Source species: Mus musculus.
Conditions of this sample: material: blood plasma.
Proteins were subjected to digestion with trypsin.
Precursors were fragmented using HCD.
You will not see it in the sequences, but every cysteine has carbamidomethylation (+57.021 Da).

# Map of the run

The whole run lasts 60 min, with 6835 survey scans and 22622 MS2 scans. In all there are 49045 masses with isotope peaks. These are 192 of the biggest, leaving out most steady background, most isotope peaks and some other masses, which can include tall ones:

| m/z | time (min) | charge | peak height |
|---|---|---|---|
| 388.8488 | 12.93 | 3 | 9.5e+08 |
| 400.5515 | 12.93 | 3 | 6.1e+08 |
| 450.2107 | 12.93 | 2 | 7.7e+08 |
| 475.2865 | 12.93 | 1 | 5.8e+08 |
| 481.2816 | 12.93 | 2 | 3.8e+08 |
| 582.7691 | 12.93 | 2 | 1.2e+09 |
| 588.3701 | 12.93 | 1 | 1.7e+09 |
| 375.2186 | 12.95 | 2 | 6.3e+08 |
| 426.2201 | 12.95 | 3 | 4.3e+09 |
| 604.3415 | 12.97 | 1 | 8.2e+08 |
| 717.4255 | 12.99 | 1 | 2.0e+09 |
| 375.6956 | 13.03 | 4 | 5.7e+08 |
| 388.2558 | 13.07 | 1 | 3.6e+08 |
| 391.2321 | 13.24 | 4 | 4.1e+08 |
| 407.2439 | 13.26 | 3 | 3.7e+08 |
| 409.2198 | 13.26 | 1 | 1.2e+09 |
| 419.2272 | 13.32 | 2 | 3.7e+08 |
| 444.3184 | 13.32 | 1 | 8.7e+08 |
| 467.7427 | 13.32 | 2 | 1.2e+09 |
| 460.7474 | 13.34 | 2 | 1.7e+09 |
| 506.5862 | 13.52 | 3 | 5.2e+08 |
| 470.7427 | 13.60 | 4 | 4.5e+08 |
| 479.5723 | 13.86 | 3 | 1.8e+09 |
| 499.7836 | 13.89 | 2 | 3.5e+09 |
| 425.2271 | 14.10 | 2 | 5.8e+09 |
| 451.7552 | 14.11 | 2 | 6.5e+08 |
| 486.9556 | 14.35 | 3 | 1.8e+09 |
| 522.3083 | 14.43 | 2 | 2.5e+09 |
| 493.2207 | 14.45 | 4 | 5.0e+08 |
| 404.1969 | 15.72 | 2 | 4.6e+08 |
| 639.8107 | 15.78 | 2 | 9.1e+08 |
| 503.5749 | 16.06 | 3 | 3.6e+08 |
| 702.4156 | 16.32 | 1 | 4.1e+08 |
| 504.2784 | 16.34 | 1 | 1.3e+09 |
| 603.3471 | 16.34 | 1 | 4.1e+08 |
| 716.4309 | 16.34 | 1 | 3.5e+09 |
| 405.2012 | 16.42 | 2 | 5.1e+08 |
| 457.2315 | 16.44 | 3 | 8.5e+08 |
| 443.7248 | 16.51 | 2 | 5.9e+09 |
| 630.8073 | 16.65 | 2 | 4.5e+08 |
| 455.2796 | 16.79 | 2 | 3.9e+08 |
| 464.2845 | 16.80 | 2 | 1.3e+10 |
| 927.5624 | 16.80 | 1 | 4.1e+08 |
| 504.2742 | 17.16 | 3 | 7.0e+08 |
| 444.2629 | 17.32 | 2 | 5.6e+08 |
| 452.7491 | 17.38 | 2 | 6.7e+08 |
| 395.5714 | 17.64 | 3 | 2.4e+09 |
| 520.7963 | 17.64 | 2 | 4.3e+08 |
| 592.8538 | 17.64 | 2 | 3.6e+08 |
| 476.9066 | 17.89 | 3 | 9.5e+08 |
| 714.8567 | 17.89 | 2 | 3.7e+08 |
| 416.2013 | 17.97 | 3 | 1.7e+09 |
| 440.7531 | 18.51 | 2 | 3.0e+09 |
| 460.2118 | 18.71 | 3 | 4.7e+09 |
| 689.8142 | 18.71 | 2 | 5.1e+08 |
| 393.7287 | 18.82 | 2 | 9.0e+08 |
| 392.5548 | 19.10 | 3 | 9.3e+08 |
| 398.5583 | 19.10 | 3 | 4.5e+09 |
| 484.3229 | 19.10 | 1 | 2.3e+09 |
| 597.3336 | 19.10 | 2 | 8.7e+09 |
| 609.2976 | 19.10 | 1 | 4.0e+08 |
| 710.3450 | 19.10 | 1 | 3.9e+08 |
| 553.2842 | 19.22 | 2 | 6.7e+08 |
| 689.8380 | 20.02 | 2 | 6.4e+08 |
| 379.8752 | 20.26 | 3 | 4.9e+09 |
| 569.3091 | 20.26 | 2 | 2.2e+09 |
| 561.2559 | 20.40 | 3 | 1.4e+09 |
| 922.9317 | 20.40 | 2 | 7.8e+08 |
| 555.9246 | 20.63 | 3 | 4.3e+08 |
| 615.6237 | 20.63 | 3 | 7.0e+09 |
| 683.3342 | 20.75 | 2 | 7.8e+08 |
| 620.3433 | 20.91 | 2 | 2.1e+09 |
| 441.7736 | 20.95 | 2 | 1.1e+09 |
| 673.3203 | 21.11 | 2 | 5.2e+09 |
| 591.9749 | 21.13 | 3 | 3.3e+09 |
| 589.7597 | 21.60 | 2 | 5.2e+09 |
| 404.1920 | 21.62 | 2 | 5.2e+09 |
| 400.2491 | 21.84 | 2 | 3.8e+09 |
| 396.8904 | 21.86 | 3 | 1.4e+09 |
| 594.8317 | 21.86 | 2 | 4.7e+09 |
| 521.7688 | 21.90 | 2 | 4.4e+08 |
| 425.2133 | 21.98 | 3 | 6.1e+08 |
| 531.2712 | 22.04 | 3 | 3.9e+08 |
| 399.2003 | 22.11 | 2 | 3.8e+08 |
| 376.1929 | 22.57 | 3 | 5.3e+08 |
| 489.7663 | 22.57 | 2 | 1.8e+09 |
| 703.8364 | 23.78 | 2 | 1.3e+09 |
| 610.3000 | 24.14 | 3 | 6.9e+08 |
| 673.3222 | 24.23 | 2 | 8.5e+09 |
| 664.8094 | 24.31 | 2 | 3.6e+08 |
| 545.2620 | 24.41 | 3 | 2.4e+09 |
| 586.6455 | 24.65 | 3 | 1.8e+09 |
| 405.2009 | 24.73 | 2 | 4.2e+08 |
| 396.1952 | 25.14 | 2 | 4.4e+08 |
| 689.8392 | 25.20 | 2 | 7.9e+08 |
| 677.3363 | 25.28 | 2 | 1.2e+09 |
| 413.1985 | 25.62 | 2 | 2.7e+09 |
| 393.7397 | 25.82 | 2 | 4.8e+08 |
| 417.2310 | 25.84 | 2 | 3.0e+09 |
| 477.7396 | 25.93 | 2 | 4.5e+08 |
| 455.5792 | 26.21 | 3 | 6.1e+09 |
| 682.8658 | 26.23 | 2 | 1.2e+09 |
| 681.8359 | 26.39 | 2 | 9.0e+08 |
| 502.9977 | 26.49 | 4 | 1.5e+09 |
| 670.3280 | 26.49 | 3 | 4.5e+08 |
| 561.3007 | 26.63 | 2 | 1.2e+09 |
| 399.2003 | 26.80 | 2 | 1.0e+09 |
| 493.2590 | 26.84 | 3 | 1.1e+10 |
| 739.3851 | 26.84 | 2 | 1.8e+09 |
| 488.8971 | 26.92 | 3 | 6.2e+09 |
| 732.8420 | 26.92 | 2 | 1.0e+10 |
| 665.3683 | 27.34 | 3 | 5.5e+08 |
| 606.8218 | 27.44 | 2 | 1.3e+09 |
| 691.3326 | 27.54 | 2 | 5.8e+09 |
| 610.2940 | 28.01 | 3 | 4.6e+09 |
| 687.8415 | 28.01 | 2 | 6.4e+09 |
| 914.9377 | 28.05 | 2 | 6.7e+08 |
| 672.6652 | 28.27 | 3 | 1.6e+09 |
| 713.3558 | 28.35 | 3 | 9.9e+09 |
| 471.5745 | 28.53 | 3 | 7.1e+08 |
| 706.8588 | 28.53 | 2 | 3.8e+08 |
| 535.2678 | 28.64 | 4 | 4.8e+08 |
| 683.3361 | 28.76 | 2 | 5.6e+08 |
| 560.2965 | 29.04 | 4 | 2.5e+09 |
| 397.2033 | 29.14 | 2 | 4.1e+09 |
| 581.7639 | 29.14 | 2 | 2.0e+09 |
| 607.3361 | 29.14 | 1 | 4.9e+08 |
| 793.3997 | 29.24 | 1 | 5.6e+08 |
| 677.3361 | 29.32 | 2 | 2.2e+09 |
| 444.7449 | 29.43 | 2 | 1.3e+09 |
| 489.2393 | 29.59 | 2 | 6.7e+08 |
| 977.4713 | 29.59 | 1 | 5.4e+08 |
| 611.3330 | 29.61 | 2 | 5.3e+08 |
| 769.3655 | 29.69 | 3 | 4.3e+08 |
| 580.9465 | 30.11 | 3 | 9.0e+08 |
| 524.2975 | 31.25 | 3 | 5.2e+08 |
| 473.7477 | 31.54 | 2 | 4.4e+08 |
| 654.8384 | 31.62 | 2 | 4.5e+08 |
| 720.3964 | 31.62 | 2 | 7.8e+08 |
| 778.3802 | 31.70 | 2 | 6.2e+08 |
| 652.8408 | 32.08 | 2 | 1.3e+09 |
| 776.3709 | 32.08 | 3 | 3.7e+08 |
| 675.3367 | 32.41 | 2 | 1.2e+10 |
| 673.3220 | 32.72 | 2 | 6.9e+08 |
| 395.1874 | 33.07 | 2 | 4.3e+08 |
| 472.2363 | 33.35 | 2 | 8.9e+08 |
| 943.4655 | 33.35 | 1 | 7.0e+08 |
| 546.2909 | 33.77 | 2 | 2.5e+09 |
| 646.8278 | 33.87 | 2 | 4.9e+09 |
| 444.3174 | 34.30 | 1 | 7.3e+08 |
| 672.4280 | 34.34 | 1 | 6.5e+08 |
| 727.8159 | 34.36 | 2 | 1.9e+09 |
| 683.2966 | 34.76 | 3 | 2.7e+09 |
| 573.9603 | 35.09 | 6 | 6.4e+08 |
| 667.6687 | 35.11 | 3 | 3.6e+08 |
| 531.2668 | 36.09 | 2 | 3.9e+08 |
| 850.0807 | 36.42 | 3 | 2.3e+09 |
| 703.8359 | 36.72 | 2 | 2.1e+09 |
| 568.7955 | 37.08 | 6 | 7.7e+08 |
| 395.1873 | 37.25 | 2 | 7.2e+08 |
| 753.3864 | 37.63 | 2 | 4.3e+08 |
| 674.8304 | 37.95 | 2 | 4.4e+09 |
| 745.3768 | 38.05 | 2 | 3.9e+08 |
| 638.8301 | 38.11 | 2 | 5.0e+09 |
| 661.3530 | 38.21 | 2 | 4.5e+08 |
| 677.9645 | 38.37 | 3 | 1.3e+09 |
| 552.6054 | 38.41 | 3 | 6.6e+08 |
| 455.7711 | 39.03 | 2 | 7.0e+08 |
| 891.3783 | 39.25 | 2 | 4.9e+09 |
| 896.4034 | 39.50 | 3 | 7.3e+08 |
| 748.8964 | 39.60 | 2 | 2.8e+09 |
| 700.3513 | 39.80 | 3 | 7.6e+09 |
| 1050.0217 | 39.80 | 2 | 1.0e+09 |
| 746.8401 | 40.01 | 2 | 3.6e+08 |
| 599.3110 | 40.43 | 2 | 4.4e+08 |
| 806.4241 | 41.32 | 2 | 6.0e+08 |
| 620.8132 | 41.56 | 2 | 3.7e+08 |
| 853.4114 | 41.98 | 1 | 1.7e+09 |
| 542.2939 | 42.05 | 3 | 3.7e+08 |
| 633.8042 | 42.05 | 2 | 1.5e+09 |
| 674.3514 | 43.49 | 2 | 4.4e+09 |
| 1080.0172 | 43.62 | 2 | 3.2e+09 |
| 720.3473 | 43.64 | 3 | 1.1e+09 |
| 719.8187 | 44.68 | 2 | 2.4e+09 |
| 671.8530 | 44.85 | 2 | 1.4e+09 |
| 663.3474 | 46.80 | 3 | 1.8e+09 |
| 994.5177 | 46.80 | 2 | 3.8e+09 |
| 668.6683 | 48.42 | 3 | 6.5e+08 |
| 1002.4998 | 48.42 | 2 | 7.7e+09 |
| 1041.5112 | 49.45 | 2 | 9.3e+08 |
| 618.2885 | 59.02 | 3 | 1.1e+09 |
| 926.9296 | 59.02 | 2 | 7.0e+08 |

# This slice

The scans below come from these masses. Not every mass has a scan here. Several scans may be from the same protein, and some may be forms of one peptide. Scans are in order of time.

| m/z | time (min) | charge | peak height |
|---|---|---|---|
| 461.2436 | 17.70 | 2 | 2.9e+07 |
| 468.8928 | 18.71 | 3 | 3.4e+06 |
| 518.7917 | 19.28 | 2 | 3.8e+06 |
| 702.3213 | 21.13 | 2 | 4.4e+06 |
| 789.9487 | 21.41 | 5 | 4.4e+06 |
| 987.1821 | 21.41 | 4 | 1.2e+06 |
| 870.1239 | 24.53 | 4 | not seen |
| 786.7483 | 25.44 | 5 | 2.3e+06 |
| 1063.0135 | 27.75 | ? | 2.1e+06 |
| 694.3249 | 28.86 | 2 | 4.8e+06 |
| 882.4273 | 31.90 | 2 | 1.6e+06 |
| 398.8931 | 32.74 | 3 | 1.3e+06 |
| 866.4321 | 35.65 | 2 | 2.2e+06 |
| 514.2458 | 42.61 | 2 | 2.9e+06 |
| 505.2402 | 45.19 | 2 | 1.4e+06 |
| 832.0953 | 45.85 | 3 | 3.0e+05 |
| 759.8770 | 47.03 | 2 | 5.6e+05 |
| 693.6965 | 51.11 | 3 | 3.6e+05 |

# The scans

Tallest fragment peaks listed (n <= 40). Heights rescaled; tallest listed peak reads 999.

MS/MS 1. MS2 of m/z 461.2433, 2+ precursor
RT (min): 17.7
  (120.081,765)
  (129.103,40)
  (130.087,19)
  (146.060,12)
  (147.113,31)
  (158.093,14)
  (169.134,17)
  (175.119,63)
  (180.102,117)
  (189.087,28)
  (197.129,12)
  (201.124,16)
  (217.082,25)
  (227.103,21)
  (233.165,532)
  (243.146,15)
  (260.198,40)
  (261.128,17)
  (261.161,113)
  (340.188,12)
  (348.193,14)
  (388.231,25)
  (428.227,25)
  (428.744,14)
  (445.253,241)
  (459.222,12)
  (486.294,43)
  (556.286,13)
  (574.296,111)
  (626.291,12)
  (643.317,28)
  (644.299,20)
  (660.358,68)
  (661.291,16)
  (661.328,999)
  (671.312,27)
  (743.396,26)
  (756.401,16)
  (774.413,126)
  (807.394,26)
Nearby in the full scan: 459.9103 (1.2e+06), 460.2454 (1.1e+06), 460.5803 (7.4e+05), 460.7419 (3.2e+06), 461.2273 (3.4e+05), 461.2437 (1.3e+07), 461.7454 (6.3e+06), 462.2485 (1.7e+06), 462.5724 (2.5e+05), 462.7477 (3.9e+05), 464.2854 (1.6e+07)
Interpreted peaks: 120.081 [immonium F] | 158.093 [y1-NH3+] | 175.119 [y1+] | 189.087 [SE-CO internal] | 201.124 [LS internal] | 217.082 [SE internal] | 233.165 [a2+] | 261.161 [b2+] | 348.193 [b3+] | 388.231 [y4+] | 428.227 [y5-NH3+] | 445.253 [y5+] | 459.222 [b4-H2O+] | 556.286 [y6-H2O+] | 574.296 [y6+] | 643.317 [y7-H2O+] | 644.299 [y7-NH3+] | 661.328 [y7+] | 756.401 [y8-H2O+] | 774.413 [y8+]
Candidates:
- FLSEGGGVR 0.99
From: Fibrinogen alpha chain (Fga, E9PV24)

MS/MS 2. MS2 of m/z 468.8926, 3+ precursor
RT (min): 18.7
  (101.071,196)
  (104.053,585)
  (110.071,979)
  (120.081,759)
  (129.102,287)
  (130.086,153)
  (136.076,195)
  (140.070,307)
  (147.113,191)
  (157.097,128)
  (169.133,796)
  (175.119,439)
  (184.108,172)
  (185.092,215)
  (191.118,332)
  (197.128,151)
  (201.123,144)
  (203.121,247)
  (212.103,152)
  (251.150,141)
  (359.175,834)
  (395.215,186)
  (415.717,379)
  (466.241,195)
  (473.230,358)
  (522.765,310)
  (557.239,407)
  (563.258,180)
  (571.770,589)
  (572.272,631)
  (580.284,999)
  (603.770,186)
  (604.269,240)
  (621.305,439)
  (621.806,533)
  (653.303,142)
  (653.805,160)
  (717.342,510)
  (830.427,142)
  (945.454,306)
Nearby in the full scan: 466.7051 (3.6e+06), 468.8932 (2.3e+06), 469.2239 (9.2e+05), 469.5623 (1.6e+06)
Interpreted peaks: 101.071 [a1+] | 104.053 [immonium M] | 110.071 [immonium H] | 136.076 [immonium Y] | 175.119 [y1+] | 212.103 [b2-H2O+] | 251.150 [LH internal] | 359.175 [y5++] | 415.717 [y6++] | 466.241 [y3+] | 473.230 [y7++] | 522.765 [y8++] | 557.239 [b5-H2O+] | 563.258 [y4-NH3+] | 580.284 [y4+] | 717.342 [y5+] | 830.427 [y6+] | 945.454 [y7+]
Candidates:
- QTMVDLHNQYR 0.99
From: Peptidase inhibitor 16 (Pi16, Q9ET66)

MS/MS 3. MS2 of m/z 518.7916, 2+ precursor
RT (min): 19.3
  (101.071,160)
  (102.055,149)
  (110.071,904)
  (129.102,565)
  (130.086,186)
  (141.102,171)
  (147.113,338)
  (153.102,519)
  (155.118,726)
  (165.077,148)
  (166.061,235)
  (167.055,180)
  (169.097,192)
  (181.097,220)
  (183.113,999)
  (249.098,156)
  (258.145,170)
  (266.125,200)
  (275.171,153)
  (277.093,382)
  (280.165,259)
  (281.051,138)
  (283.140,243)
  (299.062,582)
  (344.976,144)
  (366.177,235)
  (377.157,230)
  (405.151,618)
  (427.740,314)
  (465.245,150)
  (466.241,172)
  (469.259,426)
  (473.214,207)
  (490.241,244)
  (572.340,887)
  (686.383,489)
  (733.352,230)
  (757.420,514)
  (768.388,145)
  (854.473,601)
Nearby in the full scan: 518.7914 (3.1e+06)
Interpreted peaks: 101.071 [immonium Q] | 129.102 [y1-H2O+] | 130.086 [y1-NH3+] | 141.102 [PA-CO internal] | 147.113 [y1+] | 155.118 [a2+] | 169.097 [PA internal] | 183.113 [b2+] | 258.145 [y2-NH3+] | 275.171 [y2+] | 280.165 [b3+] | 283.140 [PAN internal] | 427.740 [y8++] | 465.245 [b5+] | 572.340 [y5+] | 686.383 [y6+] | 757.420 [y7+] | 854.473 [y8+]
Candidates:
- (+26)-VGPANPSLQK 0.65
From: Carbonic anhydrase 1 (Ca1, P13634), if the peptide is right

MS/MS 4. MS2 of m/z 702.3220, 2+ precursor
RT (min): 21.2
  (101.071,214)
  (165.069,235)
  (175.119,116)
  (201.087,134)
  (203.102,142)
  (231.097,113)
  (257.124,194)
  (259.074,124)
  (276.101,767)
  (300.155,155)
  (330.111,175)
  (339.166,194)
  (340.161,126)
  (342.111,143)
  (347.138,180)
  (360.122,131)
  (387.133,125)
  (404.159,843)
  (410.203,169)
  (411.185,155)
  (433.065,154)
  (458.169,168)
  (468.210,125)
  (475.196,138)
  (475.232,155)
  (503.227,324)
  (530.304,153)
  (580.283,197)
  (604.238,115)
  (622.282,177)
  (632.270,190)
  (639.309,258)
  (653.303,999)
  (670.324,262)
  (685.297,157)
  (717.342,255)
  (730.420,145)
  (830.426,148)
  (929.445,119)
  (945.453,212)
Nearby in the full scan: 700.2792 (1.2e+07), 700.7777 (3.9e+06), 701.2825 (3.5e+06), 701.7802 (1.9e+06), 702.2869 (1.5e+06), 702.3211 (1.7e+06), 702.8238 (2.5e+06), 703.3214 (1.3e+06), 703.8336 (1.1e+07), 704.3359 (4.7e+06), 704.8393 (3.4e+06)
Against scan 2, this peptide measures about 1.03 Da lighter. The peaks in common include that scan's y1+, y4+, y5+, y6+ and y7+.
Interpreted peaks: 101.071 [immonium Q] | 175.119 [y1+] | 342.111 [b3-H2O+] | 360.122 [b3+] | 580.283 [y4+] | 670.324 [precursor-CH4SO++] | 717.342 [y5+] | 830.426 [y6+] | 945.453 [y7+]
Candidates:
- (pyro)-QTM(ox)VDLHNQYR 0.90
From: Peptidase inhibitor 16 (Pi16, Q9ET66)

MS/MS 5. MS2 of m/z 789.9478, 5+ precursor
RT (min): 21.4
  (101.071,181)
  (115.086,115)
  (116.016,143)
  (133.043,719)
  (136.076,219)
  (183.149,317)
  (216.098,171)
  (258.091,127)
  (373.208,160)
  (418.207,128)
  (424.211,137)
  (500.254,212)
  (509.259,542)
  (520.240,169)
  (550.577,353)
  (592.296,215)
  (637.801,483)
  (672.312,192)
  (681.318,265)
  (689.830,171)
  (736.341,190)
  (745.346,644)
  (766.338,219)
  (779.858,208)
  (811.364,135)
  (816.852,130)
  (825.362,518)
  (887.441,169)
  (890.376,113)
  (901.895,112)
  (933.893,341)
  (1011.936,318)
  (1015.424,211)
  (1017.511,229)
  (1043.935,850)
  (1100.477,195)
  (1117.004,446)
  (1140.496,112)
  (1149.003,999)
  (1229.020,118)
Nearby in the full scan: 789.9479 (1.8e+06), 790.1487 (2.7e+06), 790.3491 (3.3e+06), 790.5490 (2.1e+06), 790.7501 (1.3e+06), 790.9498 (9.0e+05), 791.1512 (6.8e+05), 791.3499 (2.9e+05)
Interpreted peaks: 101.071 [immonium Q] | 133.043 [immonium C(cam)] | 136.076 [immonium Y] | 216.098 [SQ internal] | 258.091 [PC internal] | 373.208 [y3+] | 500.254 [b9-H2O++] | 509.259 [b9++] | 550.577 [b14+++] | 637.801 [b11++] | 672.312 [b12-H2O++] | 681.318 [b12++] | 736.341 [b13-H2O++] | 745.346 [b13++] | 766.338 [y19+++] | 816.852 [b14-NH3++] | 825.362 [b14++] | 887.441 [y7+] | 890.376 [y14++] | 901.895 [y15-CH4SO++] | 933.893 [y15++] | 1011.936 [y17-CH4SO++] | 1015.424 [y16++] | 1017.511 [b9+] | 1043.935 [y17++] | 1100.477 [y18++] | 1117.004 [y19-CH4SO++] | 1140.496 [y19-NH3++] | 1149.003 [y19++] | 1229.020 [y20++]
Candidates:
- GRKPYQEGTPCSQCPLGYSCENSLCEPM(ox)RNPEK 0.90
From: Peptidase inhibitor 16 (Pi16, Q9ET66)

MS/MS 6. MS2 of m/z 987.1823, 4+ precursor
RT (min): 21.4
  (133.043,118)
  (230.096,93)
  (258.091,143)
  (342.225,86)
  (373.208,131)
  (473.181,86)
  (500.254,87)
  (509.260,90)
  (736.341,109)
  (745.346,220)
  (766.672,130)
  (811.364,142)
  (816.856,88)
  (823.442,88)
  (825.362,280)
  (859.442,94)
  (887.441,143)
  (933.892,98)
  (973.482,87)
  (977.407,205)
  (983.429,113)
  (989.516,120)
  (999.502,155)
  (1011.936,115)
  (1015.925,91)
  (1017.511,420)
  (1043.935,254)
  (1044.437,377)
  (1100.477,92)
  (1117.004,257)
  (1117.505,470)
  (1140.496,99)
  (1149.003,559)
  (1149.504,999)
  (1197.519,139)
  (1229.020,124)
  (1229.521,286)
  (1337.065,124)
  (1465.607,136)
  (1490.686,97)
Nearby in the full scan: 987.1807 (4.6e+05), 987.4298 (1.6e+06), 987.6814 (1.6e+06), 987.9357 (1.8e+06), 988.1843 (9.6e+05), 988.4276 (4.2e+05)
Same neutral mass as scan 5, at another charge and at about the same time. Shared peaks include that scan's b14++, y3+, y7+, y15++, y17++, y18++, y19++ and y20++.
Interpreted peaks: 133.043 [immonium C(cam)] | 230.096 [PC-CO internal] | 258.091 [PC internal] | 342.225 [b3+] | 373.208 [y3+] | 473.181 [PCSQ internal] | 500.254 [b9-H2O++] | 509.260 [b9++] | 736.341 [b13-H2O++] | 745.346 [b13++] | 816.856 [b14-NH3++] | 823.442 [y7-CH4SO+] | 825.362 [b14++] | 859.442 [b7+] | 887.441 [y7+] | 933.892 [y15++] | 977.407 [b25+++] | 989.516 [a9+] | 999.502 [b9-H2O+] | 1011.936 [y17-CH4SO++] | 1017.511 [b9+] | 1043.935 [y17++] | 1044.437 [y17++ isotope] | 1100.477 [y18++] | 1117.004 [y19-CH4SO++] | 1117.505 [y19-CH4SO++ isotope] | 1140.496 [y19-NH3++] | 1149.003 [y19++] | 1149.504 [y19++ isotope] | 1229.020 [y20++] | 1229.521 [y20++ isotope] | 1465.607 [b25++] | 1490.686 [y12+]
Candidates:
- GRKPYQEGTPCSQCPLGYSCENSLCEPM(ox)RNPEK 0.90
From: Peptidase inhibitor 16 (Pi16, Q9ET66)

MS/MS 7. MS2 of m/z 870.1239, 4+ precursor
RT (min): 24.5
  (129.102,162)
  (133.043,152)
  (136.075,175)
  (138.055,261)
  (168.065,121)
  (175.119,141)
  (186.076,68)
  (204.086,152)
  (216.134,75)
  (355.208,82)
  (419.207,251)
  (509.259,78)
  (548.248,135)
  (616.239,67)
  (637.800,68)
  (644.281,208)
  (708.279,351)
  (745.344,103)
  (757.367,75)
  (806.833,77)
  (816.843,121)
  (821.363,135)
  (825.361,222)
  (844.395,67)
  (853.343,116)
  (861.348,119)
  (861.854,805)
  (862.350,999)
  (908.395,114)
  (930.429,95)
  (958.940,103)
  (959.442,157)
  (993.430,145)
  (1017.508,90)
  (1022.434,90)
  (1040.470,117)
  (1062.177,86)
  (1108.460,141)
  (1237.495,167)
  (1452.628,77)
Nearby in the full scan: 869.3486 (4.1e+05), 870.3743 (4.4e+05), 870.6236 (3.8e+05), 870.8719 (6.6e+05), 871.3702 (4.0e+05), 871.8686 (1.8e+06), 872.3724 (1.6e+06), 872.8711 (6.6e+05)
Compared with scan 6, the neutral mass is about 468.23 Da lighter. The peaks in common include that scan's b9+, b9++, b13++ and b14++. Moved by the same mass: scan 6's y7+ to 419.207 (y3+ here), y12+ to 1022.434 (y8+ here).
Interpreted peaks: 133.043 [immonium C(cam)] | 136.075 [immonium Y] | 175.119 [y1+] | 355.208 [y3-CH4SO+] | 419.207 [y3+] | 509.259 [b9++] | 548.248 [y4+] | 637.800 [b11++] | 644.281 [y5-CH4SO+] | 708.279 [y5+] | 745.344 [b13++] | 757.367 [y6-CH4SO+] | 816.843 [b14-NH3++] | 821.363 [y6+] | 825.361 [b14++] | 844.395 [y7-CH4SO+] | 908.395 [y7+] | 930.429 [b16++] | 958.940 [b17++] | 959.442 [b17++ isotope] | 1017.508 [b9+] | 1022.434 [y8+] | 1040.470 [b18++]
Candidates:
- GRKPYQEGTPCSQCPLGYSCENSLCEPM(ox)R 0.99
From: Peptidase inhibitor 16 (Pi16, Q9ET66)

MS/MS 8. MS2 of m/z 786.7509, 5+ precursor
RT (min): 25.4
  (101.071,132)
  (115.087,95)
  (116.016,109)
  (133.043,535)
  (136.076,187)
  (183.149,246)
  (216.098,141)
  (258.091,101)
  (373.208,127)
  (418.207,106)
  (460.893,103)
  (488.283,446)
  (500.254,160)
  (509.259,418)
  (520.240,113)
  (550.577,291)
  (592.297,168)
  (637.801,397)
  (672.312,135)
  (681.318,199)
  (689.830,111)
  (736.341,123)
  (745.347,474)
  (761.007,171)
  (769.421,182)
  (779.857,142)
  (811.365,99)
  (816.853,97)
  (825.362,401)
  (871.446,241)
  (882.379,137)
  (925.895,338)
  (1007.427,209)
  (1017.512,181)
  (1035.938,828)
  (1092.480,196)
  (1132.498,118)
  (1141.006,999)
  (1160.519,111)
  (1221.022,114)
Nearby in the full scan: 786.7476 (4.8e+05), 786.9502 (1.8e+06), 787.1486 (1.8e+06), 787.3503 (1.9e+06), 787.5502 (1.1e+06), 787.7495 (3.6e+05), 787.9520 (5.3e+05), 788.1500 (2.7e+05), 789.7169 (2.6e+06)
Against scan 6, the neutral mass is about 15.98 Da lighter. Shared peaks include scan 6's b9+, b9++, b13++, b14++ and y3+. Moved by the same mass, divided by the ion's charge: that scan's y7+ to 871.446, y15++ to 925.895, y17++ to 1035.938, y18++ to 1092.480, y19++ to 1141.006.
Interpreted peaks: 101.071 [immonium Q] | 133.043 [immonium C(cam)] | 136.076 [immonium Y] | 216.098 [SQ internal] | 258.091 [PC internal] | 373.208 [y3+] | 500.254 [b9-H2O++] | 509.259 [b9++] | 550.577 [b14+++] | 637.801 [b11++] | 672.312 [b12-H2O++] | 681.318 [b12++] | 736.341 [b13-H2O++] | 745.347 [b13++] | 761.007 [y19+++] | 816.853 [b14-NH3++] | 825.362 [b14++] | 871.446 [y7+] | 882.379 [y14++] | 925.895 [y15++] | 1007.427 [y16++] | 1017.512 [b9+] | 1035.938 [y17++] | 1092.480 [y18++] | 1132.498 [y19-NH3++] | 1141.006 [y19++] | 1160.519 [y9+] | 1221.022 [y20++]
Candidates:
- GRKPYQEGTPCSQCPLGYSCENSLCEPMRNPEK 0.90
From: Peptidase inhibitor 16 (Pi16, Q9ET66)

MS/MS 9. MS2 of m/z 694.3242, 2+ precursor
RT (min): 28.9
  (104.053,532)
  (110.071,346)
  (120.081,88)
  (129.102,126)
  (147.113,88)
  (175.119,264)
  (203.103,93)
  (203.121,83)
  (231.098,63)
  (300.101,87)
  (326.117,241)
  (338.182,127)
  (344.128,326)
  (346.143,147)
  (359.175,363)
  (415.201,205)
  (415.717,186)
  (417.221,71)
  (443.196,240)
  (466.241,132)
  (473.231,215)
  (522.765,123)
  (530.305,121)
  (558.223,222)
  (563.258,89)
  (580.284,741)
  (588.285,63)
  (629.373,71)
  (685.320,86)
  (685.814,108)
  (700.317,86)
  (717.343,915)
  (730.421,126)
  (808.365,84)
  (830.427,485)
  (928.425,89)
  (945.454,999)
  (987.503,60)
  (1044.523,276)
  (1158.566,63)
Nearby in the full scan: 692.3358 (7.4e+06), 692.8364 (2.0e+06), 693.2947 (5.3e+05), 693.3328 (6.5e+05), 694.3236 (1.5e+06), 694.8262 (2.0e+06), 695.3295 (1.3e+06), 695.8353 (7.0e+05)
Compared with scan 4, this peptide measures about 16.00 Da lighter. Shared peaks include that scan's y1+, y4+, y5+, y6+ and y7+. Shifted by that mass: scan 4's b3+ to 344.128.
Interpreted peaks: 104.053 [immonium M] | 110.071 [immonium H] | 175.119 [y1+] | 326.117 [b3-H2O+] | 338.182 [y2+] | 344.128 [b3+] | 346.143 [MVD internal] | 359.175 [y5++] | 415.201 [a4+] | 415.717 [y6++] | 443.196 [b4+] | 466.241 [y3+] | 473.231 [y7++] | 522.765 [y8++] | 558.223 [b5+] | 563.258 [y4-NH3+] | 580.284 [y4+] | 588.285 [y9++] | 685.320 [precursor-H2O++] | 685.814 [precursor-NH3++] | 700.317 [y5-NH3+] | 717.343 [y5+] | 808.365 [b7+] | 830.427 [y6+] | 928.425 [y7-NH3+] | 945.454 [y7+] | 1044.523 [y8+]
Candidates:
- (pyro)-QTMVDLHNQYR 0.99
From: Peptidase inhibitor 16 (Pi16, Q9ET66)

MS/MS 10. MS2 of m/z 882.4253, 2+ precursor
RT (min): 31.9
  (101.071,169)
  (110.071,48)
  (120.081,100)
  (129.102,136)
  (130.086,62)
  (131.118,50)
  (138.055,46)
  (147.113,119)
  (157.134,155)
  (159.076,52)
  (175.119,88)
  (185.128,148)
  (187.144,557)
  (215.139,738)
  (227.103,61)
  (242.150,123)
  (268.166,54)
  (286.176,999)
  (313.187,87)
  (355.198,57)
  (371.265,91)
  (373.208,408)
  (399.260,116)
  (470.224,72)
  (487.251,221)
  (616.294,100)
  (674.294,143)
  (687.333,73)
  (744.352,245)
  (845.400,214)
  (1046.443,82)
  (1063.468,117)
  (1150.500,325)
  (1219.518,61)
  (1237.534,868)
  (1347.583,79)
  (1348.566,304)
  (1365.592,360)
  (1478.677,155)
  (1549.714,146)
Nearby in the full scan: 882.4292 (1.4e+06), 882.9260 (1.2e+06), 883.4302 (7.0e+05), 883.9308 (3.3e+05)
Interpreted peaks: 101.071 [immonium Q] | 129.102 [y1-H2O+] | 130.086 [y1-NH3+] | 147.113 [y1+] | 157.134 [LA-CO internal] | 159.076 [TG internal] | 185.128 [LA internal] | 187.144 [a2+] | 215.139 [b2+] | 227.103 [PE internal] | 242.150 [LQ internal] | 268.166 [b3-H2O+] | 286.176 [b3+] | 313.187 [ALQ internal] | 355.198 [y3-H2O+] | 371.265 [a4+] | 373.208 [y3+] | 399.260 [b4+] | 470.224 [y4-NH3+] | 487.251 [y4+] | 616.294 [y5+] | 674.294 [y12-H2O++] | 687.333 [y6+] | 744.352 [y7+] | 845.400 [y8+] | 1046.443 [y9-NH3+] | 1063.468 [y9+] | 1150.500 [y10+] | 1219.518 [y11-H2O+] | 1237.534 [y11+] | 1347.583 [y12-H2O+] | 1348.566 [y12-NH3+] | 1365.592 [y12+] | 1478.677 [y13+] | 1549.714 [y14+]
Candidates:
- TLALQSSW(diox)TGAENPEK 0.90
From: Peptidase inhibitor 16 (Pi16, Q9ET66)

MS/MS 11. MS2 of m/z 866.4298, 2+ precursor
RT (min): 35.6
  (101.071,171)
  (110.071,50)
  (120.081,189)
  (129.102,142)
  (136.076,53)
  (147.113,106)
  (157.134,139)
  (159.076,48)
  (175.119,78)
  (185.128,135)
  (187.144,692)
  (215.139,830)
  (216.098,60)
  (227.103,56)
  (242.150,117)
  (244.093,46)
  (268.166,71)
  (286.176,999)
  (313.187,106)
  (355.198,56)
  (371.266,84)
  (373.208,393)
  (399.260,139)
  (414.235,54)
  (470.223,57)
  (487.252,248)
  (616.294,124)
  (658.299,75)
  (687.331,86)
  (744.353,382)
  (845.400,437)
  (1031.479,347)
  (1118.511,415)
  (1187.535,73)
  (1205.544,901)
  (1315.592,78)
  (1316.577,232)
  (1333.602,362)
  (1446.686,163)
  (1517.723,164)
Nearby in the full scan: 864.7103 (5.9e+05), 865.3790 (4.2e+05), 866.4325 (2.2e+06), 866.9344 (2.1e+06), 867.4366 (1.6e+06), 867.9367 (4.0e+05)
Relative to scan 10, this peptide measures about 31.99 Da lighter. Shared peaks include that scan's b4+, y1+, y3+, y4+, y5+, y6+, y7+ and y8+. Moved by the same mass: scan 10's y9+ to 1031.479, y10+ to 1118.511, y11+ to 1205.544, y12+ to 1333.602, y13+ to 1446.686.
Interpreted peaks: 101.071 [immonium Q] | 129.102 [y1-H2O+] | 147.113 [y1+] | 157.134 [LA-CO internal] | 159.076 [TG internal] | 185.128 [LA internal] | 187.144 [a2+] | 215.139 [b2+] | 216.098 [QS internal] | 227.103 [PE internal] | 242.150 [LQ internal] | 244.093 [EN internal] | 268.166 [b3-H2O+] | 286.176 [b3+] | 313.187 [ALQ internal] | 355.198 [y3-H2O+] | 371.266 [a4+] | 373.208 [y3+] | 399.260 [b4+] | 470.223 [y4-NH3+] | 487.252 [y4+] | 616.294 [y5+] | 658.299 [y12-H2O++] | 687.331 [y6+] | 744.353 [y7+] | 845.400 [y8+] | 1031.479 [y9+] | 1118.511 [y10+] | 1187.535 [y11-H2O+] | 1205.544 [y11+] | 1315.592 [y12-H2O+] | 1316.577 [y12-NH3+] | 1333.602 [y12+] | 1446.686 [y13+] | 1517.723 [y14+]
Candidates:
- TLALQSSWTGAENPEK 0.99
From: Peptidase inhibitor 16 (Pi16, Q9ET66)

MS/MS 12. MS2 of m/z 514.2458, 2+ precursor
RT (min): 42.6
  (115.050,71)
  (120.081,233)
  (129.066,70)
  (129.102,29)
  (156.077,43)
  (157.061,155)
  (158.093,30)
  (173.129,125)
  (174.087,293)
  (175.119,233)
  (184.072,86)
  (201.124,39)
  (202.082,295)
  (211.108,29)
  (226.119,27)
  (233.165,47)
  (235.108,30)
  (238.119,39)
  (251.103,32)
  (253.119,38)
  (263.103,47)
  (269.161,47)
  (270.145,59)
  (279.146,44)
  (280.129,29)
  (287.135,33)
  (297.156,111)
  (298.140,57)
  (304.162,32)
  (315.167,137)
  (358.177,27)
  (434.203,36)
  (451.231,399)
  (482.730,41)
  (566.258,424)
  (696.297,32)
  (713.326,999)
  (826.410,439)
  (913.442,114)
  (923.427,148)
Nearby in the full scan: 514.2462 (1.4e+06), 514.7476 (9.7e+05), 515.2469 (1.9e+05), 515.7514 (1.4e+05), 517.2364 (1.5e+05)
Interpreted peaks: 120.081 [immonium F] | 158.093 [y1-NH3+] | 173.129 [SL-CO internal] | 174.087 [a2+] | 175.119 [y1+] | 184.072 [b2-H2O+] | 201.124 [SL internal] | 202.082 [b2+] | 235.108 [FD-CO internal] | 263.103 [FD internal] | 287.135 [y2-NH3+] | 297.156 [b3-H2O+] | 298.140 [b3-NH3+] | 304.162 [y2+] | 315.167 [b3+] | 434.203 [y3-NH3+] | 451.231 [y3+] | 566.258 [y4+] | 696.297 [y5-NH3+] | 713.326 [y5+] | 826.410 [y6+] | 913.442 [y7+]
Candidates:
- NSLFDFQ(deam)R 0.99
From: Fibrinogen alpha chain (Fga, E9PV24)

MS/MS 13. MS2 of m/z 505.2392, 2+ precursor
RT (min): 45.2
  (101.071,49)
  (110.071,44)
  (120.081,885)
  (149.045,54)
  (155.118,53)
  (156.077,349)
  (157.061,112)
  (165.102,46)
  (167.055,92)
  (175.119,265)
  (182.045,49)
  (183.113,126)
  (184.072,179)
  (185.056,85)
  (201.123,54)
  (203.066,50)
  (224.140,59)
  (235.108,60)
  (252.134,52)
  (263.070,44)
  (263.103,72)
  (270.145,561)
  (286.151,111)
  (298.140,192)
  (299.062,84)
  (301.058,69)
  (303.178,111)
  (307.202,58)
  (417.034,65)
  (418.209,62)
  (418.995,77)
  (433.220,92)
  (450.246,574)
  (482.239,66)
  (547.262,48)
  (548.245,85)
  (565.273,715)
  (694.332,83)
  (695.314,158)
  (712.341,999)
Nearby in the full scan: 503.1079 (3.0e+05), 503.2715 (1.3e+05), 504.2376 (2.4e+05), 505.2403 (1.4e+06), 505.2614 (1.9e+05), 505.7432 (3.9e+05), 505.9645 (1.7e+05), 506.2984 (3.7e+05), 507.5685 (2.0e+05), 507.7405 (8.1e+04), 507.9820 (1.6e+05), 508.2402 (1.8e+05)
Interpreted peaks: 101.071 [immonium Q] | 120.081 [immonium F] | 157.061 [a2+] | 175.119 [y1+] | 183.113 [SL-H2O internal] | 185.056 [b2+] | 201.123 [SL internal] | 235.108 [FD-CO internal] | 263.103 [FD internal] | 270.145 [a3+] | 286.151 [y2-NH3+] | 298.140 [b3+] | 303.178 [y2+] | 433.220 [y3-NH3+] | 450.246 [y3+] | 547.262 [y4-H2O+] | 548.245 [y4-NH3+] | 565.273 [y4+] | 694.332 [y5-H2O+] | 695.314 [y5-NH3+] | 712.341 [y5+]
Candidates:
- N(-nh3)SLFDFQR 0.65
From: Fibrinogen alpha chain (Fga, E9PV24), if the peptide is right

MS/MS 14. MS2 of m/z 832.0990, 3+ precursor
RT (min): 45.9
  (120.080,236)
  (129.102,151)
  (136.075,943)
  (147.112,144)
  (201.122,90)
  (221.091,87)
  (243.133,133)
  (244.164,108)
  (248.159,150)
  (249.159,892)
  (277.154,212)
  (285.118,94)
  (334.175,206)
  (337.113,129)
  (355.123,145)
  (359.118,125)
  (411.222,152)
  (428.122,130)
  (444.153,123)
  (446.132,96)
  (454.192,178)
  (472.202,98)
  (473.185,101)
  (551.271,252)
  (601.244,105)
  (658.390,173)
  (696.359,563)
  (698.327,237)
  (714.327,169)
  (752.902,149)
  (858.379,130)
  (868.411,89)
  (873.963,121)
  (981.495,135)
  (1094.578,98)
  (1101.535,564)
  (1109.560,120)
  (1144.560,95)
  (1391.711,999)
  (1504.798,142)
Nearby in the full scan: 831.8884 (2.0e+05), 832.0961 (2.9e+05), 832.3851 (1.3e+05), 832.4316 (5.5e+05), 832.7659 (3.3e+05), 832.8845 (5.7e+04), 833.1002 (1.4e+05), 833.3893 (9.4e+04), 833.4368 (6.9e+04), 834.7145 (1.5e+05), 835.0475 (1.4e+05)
Interpreted peaks: 129.102 [y1-H2O+] | 136.075 [immonium Y] | 147.112 [y1+] | 221.091 [YG internal] | 243.133 [IE internal] | 248.159 [y2+] | 249.159 [a2+] | 277.154 [b2+] | 334.175 [b3+] | 359.118 [GADD internal] | 411.222 [y3+] | 473.185 [DDIE internal] | 696.359 [y12++] | 752.902 [y13++] | 873.963 [y15++] | 1094.578 [y9+] | 1109.560 [y20++] | 1391.711 [y12+] | 1504.798 [y13+]
Candidates:
- IYGADDIELLPEAQNKAEIYTK 0.90
From: C-1-tetrahydrofolate synthase, cytoplasmic (Mthfd1, Q922D8)

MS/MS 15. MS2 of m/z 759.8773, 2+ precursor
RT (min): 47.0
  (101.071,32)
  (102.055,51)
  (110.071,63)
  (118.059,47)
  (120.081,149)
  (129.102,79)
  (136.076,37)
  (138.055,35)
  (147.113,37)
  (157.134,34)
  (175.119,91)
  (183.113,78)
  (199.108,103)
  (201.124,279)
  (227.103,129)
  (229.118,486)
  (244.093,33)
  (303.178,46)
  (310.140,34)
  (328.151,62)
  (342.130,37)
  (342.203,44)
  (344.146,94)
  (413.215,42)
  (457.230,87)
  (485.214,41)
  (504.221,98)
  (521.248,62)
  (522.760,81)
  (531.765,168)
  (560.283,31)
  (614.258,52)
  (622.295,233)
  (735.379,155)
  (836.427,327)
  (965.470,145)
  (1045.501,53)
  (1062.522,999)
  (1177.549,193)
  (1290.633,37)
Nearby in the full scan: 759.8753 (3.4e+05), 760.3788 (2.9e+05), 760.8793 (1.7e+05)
Interpreted peaks: 101.071 [immonium Q] | 102.055 [immonium E] | 175.119 [y1+] | 199.108 [PE-CO internal] | 201.124 [a2+] | 227.103 [PE internal] | 229.118 [b2+] | 303.178 [y2+] | 310.140 [PET-H2O internal] | 328.151 [PET internal] | 342.130 [DPE internal] | 342.203 [b3+] | 344.146 [DID internal] | 457.230 [b4+] | 504.221 [y3-NH3+] | 521.248 [y3+] | 522.760 [y8-H2O++] | 531.765 [y8++] | 622.295 [y4+] | 735.379 [y5+] | 836.427 [y6+] | 965.470 [y7+] | 1045.501 [y8-NH3+] | 1062.522 [y8+] | 1177.549 [y9+] | 1290.633 [y10+]
Candidates:
- LDIDPETITW(diox)QR 0.90
From: C-1-tetrahydrofolate synthase, cytoplasmic (Mthfd1, Q922D8)

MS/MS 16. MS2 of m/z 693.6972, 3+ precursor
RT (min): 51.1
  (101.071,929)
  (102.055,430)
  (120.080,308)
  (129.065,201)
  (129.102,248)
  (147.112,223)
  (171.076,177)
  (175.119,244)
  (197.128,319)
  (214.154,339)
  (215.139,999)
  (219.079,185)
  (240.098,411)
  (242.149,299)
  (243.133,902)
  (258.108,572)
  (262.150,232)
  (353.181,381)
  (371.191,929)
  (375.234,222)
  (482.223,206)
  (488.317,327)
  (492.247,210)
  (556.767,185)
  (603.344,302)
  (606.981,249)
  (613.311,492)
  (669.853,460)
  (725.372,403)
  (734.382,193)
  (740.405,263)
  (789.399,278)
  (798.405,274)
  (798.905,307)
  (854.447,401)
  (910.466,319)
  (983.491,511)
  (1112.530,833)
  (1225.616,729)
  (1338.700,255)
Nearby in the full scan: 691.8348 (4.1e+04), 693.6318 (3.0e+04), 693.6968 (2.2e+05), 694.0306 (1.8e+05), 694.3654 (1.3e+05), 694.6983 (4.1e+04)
Interpreted peaks: 101.071 [immonium Q] | 102.055 [immonium E] | 175.119 [y1+] | 214.154 [QL-CO internal] | 215.139 [a2+] | 240.098 [EQ-H2O internal] | 242.149 [QL internal] | 243.133 [b2+] | 258.108 [EQ internal] | 262.150 [y2+] | 353.181 [b3-H2O+] | 371.191 [b3+] | 375.234 [y3+] | 488.317 [y4+] | 492.247 [y8++] | 556.767 [y9++] | 603.344 [y5+] | 669.853 [y11++] | 725.372 [y12-NH3++] | 740.405 [y6+] | 789.399 [y13-H2O++] | 798.405 [y13++] | 798.905 [y13++ isotope] | 910.466 [y15-NH3++] | 983.491 [y8+] | 1112.530 [y9+] | 1225.616 [b10+] | 1338.700 [y11+]
Candidates:
- IEQLEQLLEENHDIISR 0.98
From: Alpha-mannosidase 2x (Man2a2, Q8BRK9)

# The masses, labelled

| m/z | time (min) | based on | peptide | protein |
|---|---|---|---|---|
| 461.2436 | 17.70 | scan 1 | FLSEGGGVR | Fga |
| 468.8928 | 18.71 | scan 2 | QTMVDLHNQYR | Pi16 |
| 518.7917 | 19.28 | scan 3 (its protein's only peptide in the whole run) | (+26)-VGPANPSLQK (uncertain) | Ca1, if the peptide is right (rests on one peptide) |
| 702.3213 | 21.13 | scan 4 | (pyro)-QTM(ox)VDLHNQYR | Pi16 |
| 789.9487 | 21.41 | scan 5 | GRKPYQEGTPCSQCPLGYSCENSLCEPM(ox)RNPEK | Pi16 |
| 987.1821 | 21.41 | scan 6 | GRKPYQEGTPCSQCPLGYSCENSLCEPM(ox)RNPEK | Pi16 |
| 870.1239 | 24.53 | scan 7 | GRKPYQEGTPCSQCPLGYSCENSLCEPM(ox)R | Pi16 |
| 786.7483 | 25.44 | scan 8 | GRKPYQEGTPCSQCPLGYSCENSLCEPMRNPEK | Pi16 |
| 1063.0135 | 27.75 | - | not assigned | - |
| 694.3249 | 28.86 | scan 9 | (pyro)-QTMVDLHNQYR | Pi16 |
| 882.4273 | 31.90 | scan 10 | TLALQSSW(diox)TGAENPEK | Pi16 |
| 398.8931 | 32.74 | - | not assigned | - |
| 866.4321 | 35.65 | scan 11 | TLALQSSWTGAENPEK | Pi16 |
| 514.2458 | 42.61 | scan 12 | NSLFDFQ(deam)R | Fga |
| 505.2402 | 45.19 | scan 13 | N(-nh3)SLFDFQR (uncertain) | Fga, if the peptide is right |
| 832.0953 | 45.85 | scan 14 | IYGADDIELLPEAQNKAEIYTK | Mthfd1 |
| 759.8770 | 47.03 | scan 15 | LDIDPETITW(diox)QR | Mthfd1 |
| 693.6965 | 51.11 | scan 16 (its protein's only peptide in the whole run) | IEQLEQLLEENHDIISR | Man2a2 (rests on one peptide) |

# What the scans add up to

- Scans 1 and 12: 2 peptides of Fibrinogen alpha chain (Fga, E9PV24). These scans cover residues 28-36 and 91-98 of its 789 residues. Scan 13 may belong here too.
- Scans 2, 4, 5, 6, 7, 8, 9, 10 and 11: 4 peptides of Peptidase inhibitor 16 (Pi16, Q9ET66). These scans cover residues 36-46, 175-207 and 453-468 of its 498 residues.
- Scans 14 and 15: 2 peptides of C-1-tetrahydrofolate synthase, cytoplasmic (Mthfd1, Q922D8). These scans cover residues 521-532 and 833-854 of its 935 residues.